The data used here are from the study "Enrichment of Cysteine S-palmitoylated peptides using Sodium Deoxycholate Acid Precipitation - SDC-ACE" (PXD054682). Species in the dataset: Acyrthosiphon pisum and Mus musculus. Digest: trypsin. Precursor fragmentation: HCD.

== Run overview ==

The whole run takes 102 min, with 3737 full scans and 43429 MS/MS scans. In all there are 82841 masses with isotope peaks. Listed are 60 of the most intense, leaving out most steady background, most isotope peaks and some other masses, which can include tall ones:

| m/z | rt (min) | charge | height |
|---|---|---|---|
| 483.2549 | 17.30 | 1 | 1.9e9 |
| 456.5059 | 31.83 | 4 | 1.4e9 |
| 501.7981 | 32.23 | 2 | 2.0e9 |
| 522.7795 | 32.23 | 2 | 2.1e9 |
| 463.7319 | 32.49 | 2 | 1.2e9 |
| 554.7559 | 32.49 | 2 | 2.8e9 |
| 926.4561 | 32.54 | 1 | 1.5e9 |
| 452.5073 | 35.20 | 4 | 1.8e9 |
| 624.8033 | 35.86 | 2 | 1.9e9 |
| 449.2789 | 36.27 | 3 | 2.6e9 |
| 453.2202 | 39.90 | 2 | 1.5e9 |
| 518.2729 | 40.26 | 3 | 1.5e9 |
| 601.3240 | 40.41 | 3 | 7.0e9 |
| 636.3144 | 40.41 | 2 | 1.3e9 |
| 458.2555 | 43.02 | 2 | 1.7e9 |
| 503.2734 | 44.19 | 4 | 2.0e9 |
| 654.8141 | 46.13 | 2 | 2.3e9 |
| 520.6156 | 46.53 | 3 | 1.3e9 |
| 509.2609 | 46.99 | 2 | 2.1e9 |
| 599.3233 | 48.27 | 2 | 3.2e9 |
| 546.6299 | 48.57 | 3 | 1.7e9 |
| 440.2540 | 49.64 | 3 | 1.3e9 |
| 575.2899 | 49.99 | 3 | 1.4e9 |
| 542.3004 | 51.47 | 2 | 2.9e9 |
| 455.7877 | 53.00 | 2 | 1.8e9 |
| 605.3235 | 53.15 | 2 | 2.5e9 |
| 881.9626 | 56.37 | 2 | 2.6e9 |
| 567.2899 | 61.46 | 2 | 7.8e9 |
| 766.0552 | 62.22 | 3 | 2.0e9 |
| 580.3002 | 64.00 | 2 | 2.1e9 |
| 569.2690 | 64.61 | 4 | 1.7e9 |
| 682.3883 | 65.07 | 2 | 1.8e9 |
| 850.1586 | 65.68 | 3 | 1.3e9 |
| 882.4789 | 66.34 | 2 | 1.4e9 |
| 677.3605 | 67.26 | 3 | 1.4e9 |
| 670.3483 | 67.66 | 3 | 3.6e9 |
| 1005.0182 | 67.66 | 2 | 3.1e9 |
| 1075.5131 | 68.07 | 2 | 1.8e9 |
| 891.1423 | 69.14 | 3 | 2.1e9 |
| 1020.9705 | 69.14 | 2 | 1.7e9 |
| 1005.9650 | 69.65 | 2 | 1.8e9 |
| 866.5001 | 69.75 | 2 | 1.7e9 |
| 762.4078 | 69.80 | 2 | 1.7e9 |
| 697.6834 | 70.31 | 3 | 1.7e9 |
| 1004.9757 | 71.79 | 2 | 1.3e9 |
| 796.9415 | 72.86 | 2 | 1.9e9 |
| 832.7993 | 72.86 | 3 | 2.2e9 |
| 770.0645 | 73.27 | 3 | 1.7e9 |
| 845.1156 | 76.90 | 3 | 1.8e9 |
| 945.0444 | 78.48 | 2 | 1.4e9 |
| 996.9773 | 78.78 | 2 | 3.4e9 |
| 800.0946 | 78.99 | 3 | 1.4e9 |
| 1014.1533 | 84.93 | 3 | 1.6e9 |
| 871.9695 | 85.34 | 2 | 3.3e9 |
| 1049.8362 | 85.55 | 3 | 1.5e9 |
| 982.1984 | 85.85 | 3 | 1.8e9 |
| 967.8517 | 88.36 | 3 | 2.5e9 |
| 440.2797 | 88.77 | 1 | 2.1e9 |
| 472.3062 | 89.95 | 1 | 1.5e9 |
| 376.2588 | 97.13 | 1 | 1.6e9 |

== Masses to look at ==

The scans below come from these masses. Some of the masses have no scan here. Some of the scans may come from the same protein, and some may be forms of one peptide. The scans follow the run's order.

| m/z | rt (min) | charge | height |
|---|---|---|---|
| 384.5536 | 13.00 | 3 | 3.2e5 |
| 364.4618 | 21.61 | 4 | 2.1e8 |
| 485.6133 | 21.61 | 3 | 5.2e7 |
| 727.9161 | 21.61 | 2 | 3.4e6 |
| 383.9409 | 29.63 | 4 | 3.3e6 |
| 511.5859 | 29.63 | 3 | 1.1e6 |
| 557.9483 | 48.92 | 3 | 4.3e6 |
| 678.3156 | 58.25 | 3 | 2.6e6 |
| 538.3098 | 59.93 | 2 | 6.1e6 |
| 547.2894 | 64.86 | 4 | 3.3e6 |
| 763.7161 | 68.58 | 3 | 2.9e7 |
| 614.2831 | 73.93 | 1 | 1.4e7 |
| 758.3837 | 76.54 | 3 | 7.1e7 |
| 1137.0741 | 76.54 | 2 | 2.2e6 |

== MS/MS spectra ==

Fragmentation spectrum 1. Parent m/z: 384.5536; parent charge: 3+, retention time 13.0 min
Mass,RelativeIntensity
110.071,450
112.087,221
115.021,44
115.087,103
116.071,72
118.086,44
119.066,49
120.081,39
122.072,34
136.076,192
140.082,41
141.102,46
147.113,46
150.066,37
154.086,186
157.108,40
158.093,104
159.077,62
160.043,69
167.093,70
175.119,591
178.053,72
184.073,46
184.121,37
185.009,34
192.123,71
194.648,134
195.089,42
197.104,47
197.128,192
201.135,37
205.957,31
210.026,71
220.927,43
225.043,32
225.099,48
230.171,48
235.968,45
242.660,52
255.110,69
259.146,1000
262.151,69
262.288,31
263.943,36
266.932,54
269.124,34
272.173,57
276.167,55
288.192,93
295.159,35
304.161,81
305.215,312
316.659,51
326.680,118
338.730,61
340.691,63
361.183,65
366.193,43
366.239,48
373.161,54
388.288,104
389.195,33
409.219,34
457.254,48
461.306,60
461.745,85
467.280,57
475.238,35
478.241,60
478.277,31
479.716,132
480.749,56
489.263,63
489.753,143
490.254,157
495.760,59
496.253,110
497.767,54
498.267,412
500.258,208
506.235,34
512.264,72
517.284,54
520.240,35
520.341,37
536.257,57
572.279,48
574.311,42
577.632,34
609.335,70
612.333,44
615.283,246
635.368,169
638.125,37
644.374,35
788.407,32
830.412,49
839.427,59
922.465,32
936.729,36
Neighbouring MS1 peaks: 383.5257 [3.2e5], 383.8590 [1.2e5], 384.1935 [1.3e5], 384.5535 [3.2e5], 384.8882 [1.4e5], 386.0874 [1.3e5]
Possible sequences:
1. SK(+304.21)DGRER, 85%
Ion assignments: 112.087 (imm R-NH3), 157.108 (y1-H2O), 158.093 (y1-NH3), 175.119 (y1), 259.146 (y4++), 304.161 (y2), 305.215 (intact tag), 316.659 (y5++), 500.258 (y4-NH3), 517.284 (y4), 520.341 (b2), 615.283 (y5-NH3), 635.368 (b3)

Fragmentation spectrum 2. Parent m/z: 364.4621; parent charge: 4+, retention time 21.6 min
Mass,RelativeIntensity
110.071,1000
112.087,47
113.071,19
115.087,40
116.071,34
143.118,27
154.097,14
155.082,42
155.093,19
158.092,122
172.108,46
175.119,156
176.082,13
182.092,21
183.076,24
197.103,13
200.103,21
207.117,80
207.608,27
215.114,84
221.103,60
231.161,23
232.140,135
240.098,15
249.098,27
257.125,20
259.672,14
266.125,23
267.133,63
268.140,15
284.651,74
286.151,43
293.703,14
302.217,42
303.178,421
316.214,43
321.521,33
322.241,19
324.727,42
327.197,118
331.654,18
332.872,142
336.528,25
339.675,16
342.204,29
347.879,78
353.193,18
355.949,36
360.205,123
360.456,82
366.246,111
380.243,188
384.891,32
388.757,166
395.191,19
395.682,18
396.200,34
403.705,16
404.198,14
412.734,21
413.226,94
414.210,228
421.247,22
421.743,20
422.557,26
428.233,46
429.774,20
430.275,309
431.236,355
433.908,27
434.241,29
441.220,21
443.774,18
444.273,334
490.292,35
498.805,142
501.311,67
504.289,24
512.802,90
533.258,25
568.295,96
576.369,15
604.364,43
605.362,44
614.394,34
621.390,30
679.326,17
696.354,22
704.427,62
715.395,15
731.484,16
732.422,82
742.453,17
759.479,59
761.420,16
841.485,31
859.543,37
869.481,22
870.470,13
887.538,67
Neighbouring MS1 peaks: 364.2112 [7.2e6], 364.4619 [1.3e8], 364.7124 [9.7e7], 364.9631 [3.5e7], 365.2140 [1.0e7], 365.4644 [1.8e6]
Possible sequences:
1. (+304.21)-RGLQQHQAGR, 99%
Ion assignments: 110.071 (imm H), 112.087 (imm R-NH3), 158.092 (y1-NH3), 172.108 (int. QA-CO), 175.119 (y1), 200.103 (int. QA), 207.608 (y4-NH3++), 215.114 (y2-NH3), 231.161 (b1++), 232.140 (y2), 257.125 (int. QQ), 259.672 (b2++), 266.125 (int. QH), 284.651 (y5++), 286.151 (y3-NH3), 303.178 (y3), 316.214 (b3++), 342.204 (b6+++), 360.205 (precursor-NH3++++), 360.456 (precursor-NH3++++ isotope), 380.243 (b4++), 384.891 (b7+++), 404.198 (y7-NH3++), 413.226 (y4-H2O), 414.210 (y4-NH3), 431.236 (y4), 444.273 (b5++), 501.311 (b2-NH3), 504.289 (b6-NH3++), 512.802 (b6++), 568.295 (y5), 614.394 (b3-NH3), 679.326 (y6-NH3), 696.354 (y6), 731.484 (a4), 742.453 (b4-NH3), 759.479 (b4), 859.543 (a5), 887.538 (b5)

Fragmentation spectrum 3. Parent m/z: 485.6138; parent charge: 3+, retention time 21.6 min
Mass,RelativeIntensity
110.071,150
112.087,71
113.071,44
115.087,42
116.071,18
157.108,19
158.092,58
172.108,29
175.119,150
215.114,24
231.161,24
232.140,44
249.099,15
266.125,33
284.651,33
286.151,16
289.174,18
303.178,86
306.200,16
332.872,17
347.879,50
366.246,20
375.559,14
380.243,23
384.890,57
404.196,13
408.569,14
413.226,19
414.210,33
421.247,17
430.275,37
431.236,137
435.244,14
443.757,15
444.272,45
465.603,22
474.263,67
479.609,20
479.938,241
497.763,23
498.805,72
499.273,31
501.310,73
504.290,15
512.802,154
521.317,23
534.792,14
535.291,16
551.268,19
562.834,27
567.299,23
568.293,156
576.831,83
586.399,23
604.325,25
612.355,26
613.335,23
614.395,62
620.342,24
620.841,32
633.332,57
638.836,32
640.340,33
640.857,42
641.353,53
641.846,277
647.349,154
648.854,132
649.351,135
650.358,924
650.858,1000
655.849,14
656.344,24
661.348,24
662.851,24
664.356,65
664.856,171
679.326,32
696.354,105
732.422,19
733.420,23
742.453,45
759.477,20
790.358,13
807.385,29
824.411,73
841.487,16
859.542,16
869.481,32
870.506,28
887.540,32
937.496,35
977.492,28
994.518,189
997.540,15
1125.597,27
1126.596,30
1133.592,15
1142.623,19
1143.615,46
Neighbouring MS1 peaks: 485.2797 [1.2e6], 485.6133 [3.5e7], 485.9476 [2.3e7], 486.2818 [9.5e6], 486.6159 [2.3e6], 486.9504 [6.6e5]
The same neutral mass as scan 2, at another charge and at about the same time. The peaks in common include that scan's b6++, y1, y2, y3, y4, y5, y5++ and y6.
Possible sequences:
1. (+304.21)-RGLQQHQAGR, 99%
Ion assignments: 110.071 (imm H), 112.087 (imm R-NH3), 157.108 (y1-H2O), 158.092 (y1-NH3), 175.119 (y1), 215.114 (y2-NH3), 231.161 (b1++), 232.140 (y2), 284.651 (y5++), 286.151 (y3-NH3), 303.178 (y3), 380.243 (b4++), 404.196 (y7-NH3++), 413.226 (y4-H2O), 414.210 (y4-NH3), 431.236 (y4), 444.272 (b5++), 479.609 (precursor-H2O+++), 479.938 (precursor-NH3+++), 497.763 (y9++), 501.310 (b2-NH3), 504.290 (b6-NH3++), 512.802 (b6++), 551.268 (y5-NH3), 568.293 (y5), 576.831 (b7++), 612.355 (b8++), 614.395 (b3-NH3), 640.857 (b9++), 641.353 (b9++ isotope), 679.326 (y6-NH3), 696.354 (y6), 742.453 (b4-NH3), 759.477 (b4), 807.385 (y7-NH3), 824.411 (y7), 859.542 (a5), 870.506 (b5-NH3), 887.540 (b5), 937.496 (y8), 977.492 (y9-NH3), 994.518 (y9)

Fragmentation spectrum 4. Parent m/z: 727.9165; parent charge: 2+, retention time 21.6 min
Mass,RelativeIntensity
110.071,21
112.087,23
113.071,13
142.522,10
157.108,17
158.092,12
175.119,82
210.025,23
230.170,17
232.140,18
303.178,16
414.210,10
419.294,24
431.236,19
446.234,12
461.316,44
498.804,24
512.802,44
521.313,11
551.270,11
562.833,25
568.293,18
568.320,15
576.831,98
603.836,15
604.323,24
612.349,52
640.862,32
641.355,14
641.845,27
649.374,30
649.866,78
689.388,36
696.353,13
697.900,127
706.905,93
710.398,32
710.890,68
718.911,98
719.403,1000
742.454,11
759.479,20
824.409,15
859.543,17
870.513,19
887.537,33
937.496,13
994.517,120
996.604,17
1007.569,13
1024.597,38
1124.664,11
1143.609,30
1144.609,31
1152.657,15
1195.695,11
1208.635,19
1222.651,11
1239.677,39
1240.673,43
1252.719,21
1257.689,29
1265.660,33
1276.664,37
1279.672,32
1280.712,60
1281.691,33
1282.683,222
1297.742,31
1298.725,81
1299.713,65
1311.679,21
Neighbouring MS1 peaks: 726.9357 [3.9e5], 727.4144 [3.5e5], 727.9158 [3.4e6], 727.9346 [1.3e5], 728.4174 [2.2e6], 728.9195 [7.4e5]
Same neutral mass as scan 2, at another charge and at about the same time. Recurring here: scan 2's b5, b6++, y1, y2, y3, y4, y5 and y6.
Possible sequences:
1. (+304.21)-RGLQQHQAGR, 99%
Ion assignments: 110.071 (imm H), 112.087 (imm R-NH3), 157.108 (y1-H2O), 158.092 (y1-NH3), 175.119 (y1), 232.140 (y2), 303.178 (y3), 414.210 (y4-NH3), 431.236 (y4), 461.316 (b1), 512.802 (b6++), 551.270 (y5-NH3), 568.293 (y5), 568.320 (b7-NH3++), 576.831 (b7++), 603.836 (b8-NH3++), 612.349 (b8++), 640.862 (b9++), 696.353 (y6), 718.911 (precursor-H2O++), 719.403 (precursor-NH3++), 742.454 (b4-NH3), 759.479 (b4), 824.409 (y7), 859.543 (a5), 870.513 (b5-NH3), 887.537 (b5), 937.496 (y8), 994.517 (y9), 996.604 (a6), 1007.569 (b6-NH3), 1024.597 (b6), 1124.664 (a7), 1152.657 (b7), 1252.719 (a9), 1280.712 (b9)

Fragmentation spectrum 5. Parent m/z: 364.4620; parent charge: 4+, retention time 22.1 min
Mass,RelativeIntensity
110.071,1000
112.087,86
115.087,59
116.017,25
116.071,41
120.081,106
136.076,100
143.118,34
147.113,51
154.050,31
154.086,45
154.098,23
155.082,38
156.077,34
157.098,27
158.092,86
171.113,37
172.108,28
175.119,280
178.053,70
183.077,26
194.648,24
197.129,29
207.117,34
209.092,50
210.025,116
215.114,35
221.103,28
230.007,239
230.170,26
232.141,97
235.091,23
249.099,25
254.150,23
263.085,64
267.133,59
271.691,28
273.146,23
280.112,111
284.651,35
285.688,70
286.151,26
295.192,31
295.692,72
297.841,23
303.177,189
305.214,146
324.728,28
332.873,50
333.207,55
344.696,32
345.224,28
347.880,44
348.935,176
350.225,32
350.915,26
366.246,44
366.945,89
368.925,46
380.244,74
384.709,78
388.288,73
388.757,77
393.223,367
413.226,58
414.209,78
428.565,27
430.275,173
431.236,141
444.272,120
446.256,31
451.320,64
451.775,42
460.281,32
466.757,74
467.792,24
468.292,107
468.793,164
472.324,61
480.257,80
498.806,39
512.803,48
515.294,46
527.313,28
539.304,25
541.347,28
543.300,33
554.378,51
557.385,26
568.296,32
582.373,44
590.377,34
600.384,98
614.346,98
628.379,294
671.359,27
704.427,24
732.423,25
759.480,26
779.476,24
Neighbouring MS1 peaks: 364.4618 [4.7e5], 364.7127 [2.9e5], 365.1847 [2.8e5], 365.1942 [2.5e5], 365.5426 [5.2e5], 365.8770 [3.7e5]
Same precursor as scan 2. Shared peaks include scan 2's b5++, b6++, y1, y2, y3, y4, y5 and y5++.
Possible sequences:
1. (+304.21)-RGLQQHQAGR, 99%
Ion assignments: 110.071 (imm H), 112.087 (imm R-NH3), 158.092 (y1-NH3), 175.119 (y1), 215.114 (y2-NH3), 232.141 (y2), 284.651 (y5++), 286.151 (y3-NH3), 303.177 (y3), 305.214 (intact tag), 380.244 (b4++), 413.226 (y4-H2O), 414.209 (y4-NH3), 431.236 (y4), 444.272 (b5++), 512.803 (b6++), 568.296 (y5), 759.480 (b4)

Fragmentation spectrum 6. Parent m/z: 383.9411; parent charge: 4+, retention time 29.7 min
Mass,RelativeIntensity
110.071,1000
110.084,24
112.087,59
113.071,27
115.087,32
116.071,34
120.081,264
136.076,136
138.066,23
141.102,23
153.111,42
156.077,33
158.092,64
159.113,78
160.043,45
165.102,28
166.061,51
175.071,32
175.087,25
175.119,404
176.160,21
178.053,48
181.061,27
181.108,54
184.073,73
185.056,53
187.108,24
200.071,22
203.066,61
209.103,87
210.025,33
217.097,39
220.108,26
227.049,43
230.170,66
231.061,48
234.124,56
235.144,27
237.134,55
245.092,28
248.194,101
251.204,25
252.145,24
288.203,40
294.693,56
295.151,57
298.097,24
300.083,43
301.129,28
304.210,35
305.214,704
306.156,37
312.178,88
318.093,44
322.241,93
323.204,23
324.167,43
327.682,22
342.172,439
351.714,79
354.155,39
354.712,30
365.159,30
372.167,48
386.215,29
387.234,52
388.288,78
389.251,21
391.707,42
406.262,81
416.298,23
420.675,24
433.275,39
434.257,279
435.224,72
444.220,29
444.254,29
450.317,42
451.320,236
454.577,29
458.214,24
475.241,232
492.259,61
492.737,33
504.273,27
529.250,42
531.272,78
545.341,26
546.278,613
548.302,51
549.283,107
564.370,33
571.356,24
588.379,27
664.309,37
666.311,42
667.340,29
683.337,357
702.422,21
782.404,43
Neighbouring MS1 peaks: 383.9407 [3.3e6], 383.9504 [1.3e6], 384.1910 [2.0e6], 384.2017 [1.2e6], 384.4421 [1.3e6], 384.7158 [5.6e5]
Possible sequences:
1. (+304.21)-EDDSVHAYHR, 99%
Ion assignments: 110.071 (imm H), 112.087 (imm R-NH3), 136.076 (imm Y), 158.092 (y1-NH3), 159.113 (int. SV-CO), 175.071 (int. DS-CO), 175.119 (y1), 181.108 (int. HA-CO), 185.056 (int. DS-H2O), 187.108 (int. SV), 203.066 (int. DS), 209.103 (int. HA), 231.061 (int. DD), 237.134 (int. VH), 295.151 (y2-NH3), 300.083 (int. DDS-H2O), 301.129 (int. YH), 305.214 (intact tag), 306.156 (int. SVH-H2O), 312.178 (y2), 318.093 (int. DDS), 324.167 (int. SVH), 342.172 (y5++), 372.167 (int. HAY), 391.707 (y6++), 406.262 (a1), 434.257 (b1), 435.224 (y7++), 458.214 (y3-NH3), 475.241 (y3), 492.737 (y8++), 529.250 (y4-NH3), 531.272 (b2-H2O), 546.278 (y4), 549.283 (b2), 664.309 (b3), 666.311 (y5-NH3), 683.337 (y5), 782.404 (y6)

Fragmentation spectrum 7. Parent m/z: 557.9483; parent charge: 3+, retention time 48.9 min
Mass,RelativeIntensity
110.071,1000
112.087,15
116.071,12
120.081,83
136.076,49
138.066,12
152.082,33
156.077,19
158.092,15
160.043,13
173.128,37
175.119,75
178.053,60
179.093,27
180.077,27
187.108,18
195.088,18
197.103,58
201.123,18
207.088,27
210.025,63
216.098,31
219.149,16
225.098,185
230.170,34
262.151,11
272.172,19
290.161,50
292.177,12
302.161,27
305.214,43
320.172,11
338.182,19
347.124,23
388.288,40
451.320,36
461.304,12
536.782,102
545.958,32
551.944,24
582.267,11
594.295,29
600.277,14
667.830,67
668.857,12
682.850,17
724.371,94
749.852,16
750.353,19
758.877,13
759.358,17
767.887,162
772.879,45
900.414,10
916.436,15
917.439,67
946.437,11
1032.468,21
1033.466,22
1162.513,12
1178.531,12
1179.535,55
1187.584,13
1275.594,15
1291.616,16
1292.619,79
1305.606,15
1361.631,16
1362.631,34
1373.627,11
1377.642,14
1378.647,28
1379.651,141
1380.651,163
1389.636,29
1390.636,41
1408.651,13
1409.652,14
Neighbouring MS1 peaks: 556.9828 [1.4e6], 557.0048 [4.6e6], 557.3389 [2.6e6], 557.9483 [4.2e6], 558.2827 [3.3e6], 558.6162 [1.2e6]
Possible sequences:
1. HSLFDSC(+57.02)K(+304.21)MSR, 99%
Ion assignments: 110.071 (imm H), 112.087 (imm R-NH3), 120.081 (imm F), 158.092 (y1-NH3), 173.128 (int. SL-CO), 175.119 (y1), 201.123 (int. SL), 207.088 (b2-H2O), 225.098 (b2), 262.151 (y2), 305.214 (intact tag), 320.172 (b3-H2O), 338.182 (b3), 536.782 (y6++), 551.944 (precursor-H2O+++), 582.267 (b5-H2O), 594.295 (y7++), 600.277 (b5), 667.830 (y8++), 724.371 (y9++), 758.877 (y10-H2O++), 767.887 (y10++), 1187.584 (y7)

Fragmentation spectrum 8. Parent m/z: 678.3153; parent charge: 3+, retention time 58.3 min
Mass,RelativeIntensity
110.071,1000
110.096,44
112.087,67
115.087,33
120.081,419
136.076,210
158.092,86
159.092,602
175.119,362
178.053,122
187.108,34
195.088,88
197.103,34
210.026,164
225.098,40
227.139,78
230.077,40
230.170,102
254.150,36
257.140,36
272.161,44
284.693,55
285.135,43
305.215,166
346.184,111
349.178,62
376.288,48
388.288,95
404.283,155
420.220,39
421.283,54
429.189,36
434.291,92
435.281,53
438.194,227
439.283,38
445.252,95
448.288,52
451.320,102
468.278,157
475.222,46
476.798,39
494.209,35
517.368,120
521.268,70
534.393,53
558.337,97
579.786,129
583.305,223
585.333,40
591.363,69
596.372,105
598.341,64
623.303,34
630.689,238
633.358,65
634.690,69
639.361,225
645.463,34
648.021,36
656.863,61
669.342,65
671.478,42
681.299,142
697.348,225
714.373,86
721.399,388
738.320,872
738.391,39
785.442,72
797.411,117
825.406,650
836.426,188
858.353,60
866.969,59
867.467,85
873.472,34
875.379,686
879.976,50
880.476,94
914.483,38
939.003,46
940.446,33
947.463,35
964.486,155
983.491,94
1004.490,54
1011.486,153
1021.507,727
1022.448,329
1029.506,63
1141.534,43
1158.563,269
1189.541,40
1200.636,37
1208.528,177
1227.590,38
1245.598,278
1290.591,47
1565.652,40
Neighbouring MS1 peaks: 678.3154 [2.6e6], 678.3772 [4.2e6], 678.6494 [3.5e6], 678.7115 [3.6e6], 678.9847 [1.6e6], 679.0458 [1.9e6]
Possible sequences:
1. (+304.21)-YDNQWFHGC(+57.02)TSTGR, 99%
Ion assignments: 110.071 (imm H), 112.087 (imm R-NH3), 120.081 (imm F), 136.076 (imm Y), 158.092 (y1-NH3), 159.092 (imm W), 175.119 (y1), 195.088 (int. HG), 230.077 (int. DN), 257.140 (int. FH-CO), 285.135 (int. FH), 305.215 (intact tag), 420.220 (y4), 429.189 (y8-H2O++), 438.194 (y8++), 468.278 (b1), 521.268 (y5), 583.305 (b2), 681.299 (y6), 697.348 (b3), 738.320 (y7), 797.411 (a4), 825.406 (b4), 858.353 (y8-NH3), 875.379 (y8), 983.491 (a5), 1011.486 (b5), 1022.448 (y9), 1141.534 (b6-NH3), 1158.563 (b6), 1208.528 (y10), 1565.652 (y13)

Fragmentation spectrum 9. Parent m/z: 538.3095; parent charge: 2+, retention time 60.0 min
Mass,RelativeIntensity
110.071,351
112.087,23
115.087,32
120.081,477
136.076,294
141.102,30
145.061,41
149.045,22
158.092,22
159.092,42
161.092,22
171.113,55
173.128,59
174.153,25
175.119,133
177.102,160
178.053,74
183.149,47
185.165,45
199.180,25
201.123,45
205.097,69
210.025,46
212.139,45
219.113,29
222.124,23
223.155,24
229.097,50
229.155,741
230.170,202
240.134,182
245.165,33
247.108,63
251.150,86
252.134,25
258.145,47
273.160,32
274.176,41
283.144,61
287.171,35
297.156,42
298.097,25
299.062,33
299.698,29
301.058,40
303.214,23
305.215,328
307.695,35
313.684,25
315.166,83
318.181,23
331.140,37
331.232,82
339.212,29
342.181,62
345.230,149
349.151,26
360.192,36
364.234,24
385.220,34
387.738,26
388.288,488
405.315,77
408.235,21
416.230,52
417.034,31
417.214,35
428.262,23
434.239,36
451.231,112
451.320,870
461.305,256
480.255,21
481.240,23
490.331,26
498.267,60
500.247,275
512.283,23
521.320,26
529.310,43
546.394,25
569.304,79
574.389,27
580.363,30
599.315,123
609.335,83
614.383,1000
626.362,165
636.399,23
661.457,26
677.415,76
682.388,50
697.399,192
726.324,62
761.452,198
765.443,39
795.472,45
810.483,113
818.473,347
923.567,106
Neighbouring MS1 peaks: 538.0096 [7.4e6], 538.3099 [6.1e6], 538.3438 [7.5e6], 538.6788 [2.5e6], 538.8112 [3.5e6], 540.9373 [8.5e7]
Possible sequences:
1. GSLGFYK(+304.21), 95%
Ion assignments: 120.081 (imm F), 136.076 (imm Y), 145.061 (b2), 240.134 (b3-H2O), 258.145 (b3), 287.171 (a4), 297.156 (b4-H2O), 305.215 (intact tag), 315.166 (b4), 318.181 (int. LGF), 451.320 (y1), 529.310 (precursor-H2O++), 614.383 (y2), 761.452 (y3), 818.473 (y4)

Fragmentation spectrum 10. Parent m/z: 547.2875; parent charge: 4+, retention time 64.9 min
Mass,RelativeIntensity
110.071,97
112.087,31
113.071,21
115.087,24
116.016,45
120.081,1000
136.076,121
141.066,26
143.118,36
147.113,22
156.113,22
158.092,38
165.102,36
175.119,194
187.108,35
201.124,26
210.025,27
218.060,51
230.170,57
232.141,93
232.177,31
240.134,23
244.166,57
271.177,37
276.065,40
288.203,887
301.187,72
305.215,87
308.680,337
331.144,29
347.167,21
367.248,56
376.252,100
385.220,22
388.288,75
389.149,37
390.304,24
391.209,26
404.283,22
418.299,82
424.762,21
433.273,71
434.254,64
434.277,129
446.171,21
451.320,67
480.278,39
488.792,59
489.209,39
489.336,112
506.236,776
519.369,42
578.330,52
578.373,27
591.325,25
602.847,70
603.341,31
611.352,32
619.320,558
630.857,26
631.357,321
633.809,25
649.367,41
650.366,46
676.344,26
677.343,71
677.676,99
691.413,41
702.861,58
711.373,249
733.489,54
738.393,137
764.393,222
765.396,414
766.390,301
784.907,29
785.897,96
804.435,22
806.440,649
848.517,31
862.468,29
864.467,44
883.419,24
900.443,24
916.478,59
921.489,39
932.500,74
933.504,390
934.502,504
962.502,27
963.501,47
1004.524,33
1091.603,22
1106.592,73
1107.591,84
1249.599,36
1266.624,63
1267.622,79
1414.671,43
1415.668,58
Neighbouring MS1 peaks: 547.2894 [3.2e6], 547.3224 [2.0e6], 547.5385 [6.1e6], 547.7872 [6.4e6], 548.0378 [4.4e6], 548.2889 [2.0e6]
Possible sequences:
1. (+304.21)-VTC(+57.02)RVGDLYSDLRDGR, 90%
Ion assignments: 112.087 (imm R-NH3), 136.076 (imm Y), 158.092 (y1-NH3), 175.119 (y1), 232.141 (y2), 305.215 (intact tag), 308.680 (y5++), 347.167 (y3), 404.283 (b1), 480.278 (b6-H2O++), 603.341 (b8++), 633.809 (y11++), 785.897 (b11++), 804.435 (b4-NH3), 883.419 (y15-NH3++)

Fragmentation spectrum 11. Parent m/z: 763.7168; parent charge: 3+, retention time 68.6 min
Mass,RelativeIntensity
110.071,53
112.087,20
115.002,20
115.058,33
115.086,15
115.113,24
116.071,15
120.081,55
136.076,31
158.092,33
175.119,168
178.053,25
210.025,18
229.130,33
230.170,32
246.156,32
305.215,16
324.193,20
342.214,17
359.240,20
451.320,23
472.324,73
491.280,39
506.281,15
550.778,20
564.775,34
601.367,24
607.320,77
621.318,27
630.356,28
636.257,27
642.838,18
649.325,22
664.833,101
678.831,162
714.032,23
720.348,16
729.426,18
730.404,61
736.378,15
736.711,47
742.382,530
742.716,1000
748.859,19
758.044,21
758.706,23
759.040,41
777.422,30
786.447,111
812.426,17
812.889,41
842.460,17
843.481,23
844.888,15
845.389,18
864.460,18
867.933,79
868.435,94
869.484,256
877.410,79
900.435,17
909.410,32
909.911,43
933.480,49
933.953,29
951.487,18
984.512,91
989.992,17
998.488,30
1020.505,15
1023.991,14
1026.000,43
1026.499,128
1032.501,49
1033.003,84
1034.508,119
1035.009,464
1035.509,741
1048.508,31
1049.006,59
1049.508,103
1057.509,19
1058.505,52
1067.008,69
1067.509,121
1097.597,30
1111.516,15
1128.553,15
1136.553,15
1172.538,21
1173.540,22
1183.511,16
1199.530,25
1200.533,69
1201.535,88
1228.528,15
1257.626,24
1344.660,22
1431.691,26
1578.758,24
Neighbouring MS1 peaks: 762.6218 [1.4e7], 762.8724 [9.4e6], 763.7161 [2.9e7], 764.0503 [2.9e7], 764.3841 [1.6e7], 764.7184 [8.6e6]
Possible sequences:
1. (+304.21)-ADRFSSC(+57.02)IDM(+15.99)GQELLAR, 99%
Ion assignments: 112.087 (imm R-NH3), 120.081 (imm F), 158.092 (y1-NH3), 175.119 (y1), 229.130 (y2-NH3), 246.156 (y2), 305.215 (intact tag), 324.193 (b3++), 342.214 (y3-NH3), 359.240 (y3), 472.324 (y4), 491.280 (b2), 564.775 (b7++), 601.367 (y5), 621.318 (b8++), 630.356 (b3-NH3), 678.831 (b9++), 729.426 (y6), 742.382 (precursor-CH4SO+++), 742.716 (precursor-CH4SO+++ isotope), 758.044 (precursor-NH3+++), 777.422 (b4-NH3), 786.447 (y7), 844.888 (b12++), 845.389 (b12++ isotope), 864.460 (b5-NH3), 869.484 (y8-CH4SO), 909.410 (b13++), 909.911 (b13++ isotope), 933.480 (y8), 951.487 (b6-NH3), 984.512 (y9-CH4SO), 1048.508 (y9), 1049.006 (b16-H2O++), 1049.508 (b16-NH3++), 1097.597 (y10-CH4SO), 1111.516 (b7-NH3), 1128.553 (b7), 1257.626 (y11-CH4SO), 1344.660 (y12-CH4SO), 1431.691 (y13-CH4SO), 1578.758 (y14-CH4SO)

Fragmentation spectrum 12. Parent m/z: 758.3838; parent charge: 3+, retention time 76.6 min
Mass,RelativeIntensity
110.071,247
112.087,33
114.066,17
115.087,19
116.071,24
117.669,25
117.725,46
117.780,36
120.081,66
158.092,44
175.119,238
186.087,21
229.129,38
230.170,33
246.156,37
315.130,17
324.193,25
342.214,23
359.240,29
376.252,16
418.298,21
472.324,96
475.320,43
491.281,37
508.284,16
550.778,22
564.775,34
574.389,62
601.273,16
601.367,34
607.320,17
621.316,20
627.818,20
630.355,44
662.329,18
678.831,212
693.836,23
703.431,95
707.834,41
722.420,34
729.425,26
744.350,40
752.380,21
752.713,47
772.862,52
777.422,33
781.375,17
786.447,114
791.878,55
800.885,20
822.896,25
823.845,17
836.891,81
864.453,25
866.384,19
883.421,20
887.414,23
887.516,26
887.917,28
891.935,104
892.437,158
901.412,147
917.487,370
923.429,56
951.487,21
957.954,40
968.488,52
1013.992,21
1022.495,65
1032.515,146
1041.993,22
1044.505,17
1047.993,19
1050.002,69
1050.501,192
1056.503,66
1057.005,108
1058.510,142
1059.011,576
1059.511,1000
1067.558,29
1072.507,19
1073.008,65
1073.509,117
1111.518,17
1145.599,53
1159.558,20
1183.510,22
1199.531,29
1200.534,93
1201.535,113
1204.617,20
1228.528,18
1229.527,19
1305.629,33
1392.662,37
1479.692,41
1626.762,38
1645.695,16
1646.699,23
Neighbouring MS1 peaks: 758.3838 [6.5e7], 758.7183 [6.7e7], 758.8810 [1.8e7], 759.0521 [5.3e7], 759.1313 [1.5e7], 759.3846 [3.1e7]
Relative to scan 11, this peptide measures about 16.00 Da lighter. Recurring here: that scan's b9++, y1, y2, y3, y4, y5, y6 and y7. Shifted by that mass, divided by the ion's charge: scan 11's b12++ to 836.891, b13++ to 901.412, y8 to 917.487, y9 to 1032.515.
Possible sequences:
1. (+304.21)-ADRFSSC(+57.02)IDMGQELLAR, 99%
Ion assignments: 112.087 (imm R-NH3), 120.081 (imm F), 158.092 (y1-NH3), 175.119 (y1), 229.129 (y2-NH3), 246.156 (y2), 315.130 (int. GQE), 324.193 (b3++), 342.214 (y3-NH3), 359.240 (y3), 376.252 (b1), 472.324 (y4), 491.281 (b2), 564.775 (b7++), 601.367 (y5), 621.316 (b8++), 630.355 (b3-NH3), 678.831 (b9++), 729.425 (y6), 744.350 (b10++), 752.380 (precursor-H2O+++), 752.713 (precursor-NH3+++), 772.862 (b11++), 777.422 (b4-NH3), 786.447 (y7), 836.891 (b12++), 864.453 (b5-NH3), 883.421 (y15-NH3++), 891.935 (y15++), 892.437 (y15++ isotope), 901.412 (b13++), 917.487 (y8), 951.487 (b6-NH3), 957.954 (b14++), 1032.515 (y9), 1111.518 (b7-NH3), 1145.599 (y10), 1305.629 (y11), 1392.662 (y12), 1479.692 (y13), 1626.762 (y14)

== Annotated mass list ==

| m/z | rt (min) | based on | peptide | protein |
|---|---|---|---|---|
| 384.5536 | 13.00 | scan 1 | SK(+304.21)DGRER | Sptbn2 |
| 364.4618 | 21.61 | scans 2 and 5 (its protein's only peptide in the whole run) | (+304.21)-RGLQQHQAGR | Mpv17 (rests on one peptide) |
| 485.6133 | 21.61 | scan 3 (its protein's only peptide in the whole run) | (+304.21)-RGLQQHQAGR | Mpv17 (rests on one peptide) |
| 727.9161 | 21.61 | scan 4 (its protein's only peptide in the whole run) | (+304.21)-RGLQQHQAGR | Mpv17 (rests on one peptide) |
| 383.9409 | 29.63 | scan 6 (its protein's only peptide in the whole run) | (+304.21)-EDDSVHAYHR | Endog (rests on one peptide) |
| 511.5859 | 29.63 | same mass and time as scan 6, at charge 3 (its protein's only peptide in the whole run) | (+304.21)-EDDSVHAYHR | Endog (rests on one peptide) |
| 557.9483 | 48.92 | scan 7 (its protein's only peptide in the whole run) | HSLFDSC(+57.02)K(+304.21)MSR | Slc15a4 (rests on one peptide) |
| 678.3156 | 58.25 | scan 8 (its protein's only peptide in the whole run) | (+304.21)-YDNQWFHGC(+57.02)TSTGR | Mrc2 (rests on one peptide) |
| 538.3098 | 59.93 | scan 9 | GSLGFYK(+304.21) | Sptbn2 |
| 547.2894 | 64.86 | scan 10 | (+304.21)-VTC(+57.02)RVGDLYSDLRDGR | Sptbn2 |
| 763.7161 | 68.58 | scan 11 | (+304.21)-ADRFSSC(+57.02)IDM(+15.99)GQELLAR | Sptbn2 |
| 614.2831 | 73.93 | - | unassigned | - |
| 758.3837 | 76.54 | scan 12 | (+304.21)-ADRFSSC(+57.02)IDMGQELLAR | Sptbn2 |
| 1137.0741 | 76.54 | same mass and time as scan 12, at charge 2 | (+304.21)-ADRFSSC(+57.02)IDMGQELLAR | Sptbn2 |

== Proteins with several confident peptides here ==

- Scans 1, 9, 10, 11 and 12: 4 peptides of Spectrin beta chain (Sptbn2, Q68FG2). These scans cover residues 74-89, 1960-1976, 2253-2259 and 2369-2375 of its 2388 residues.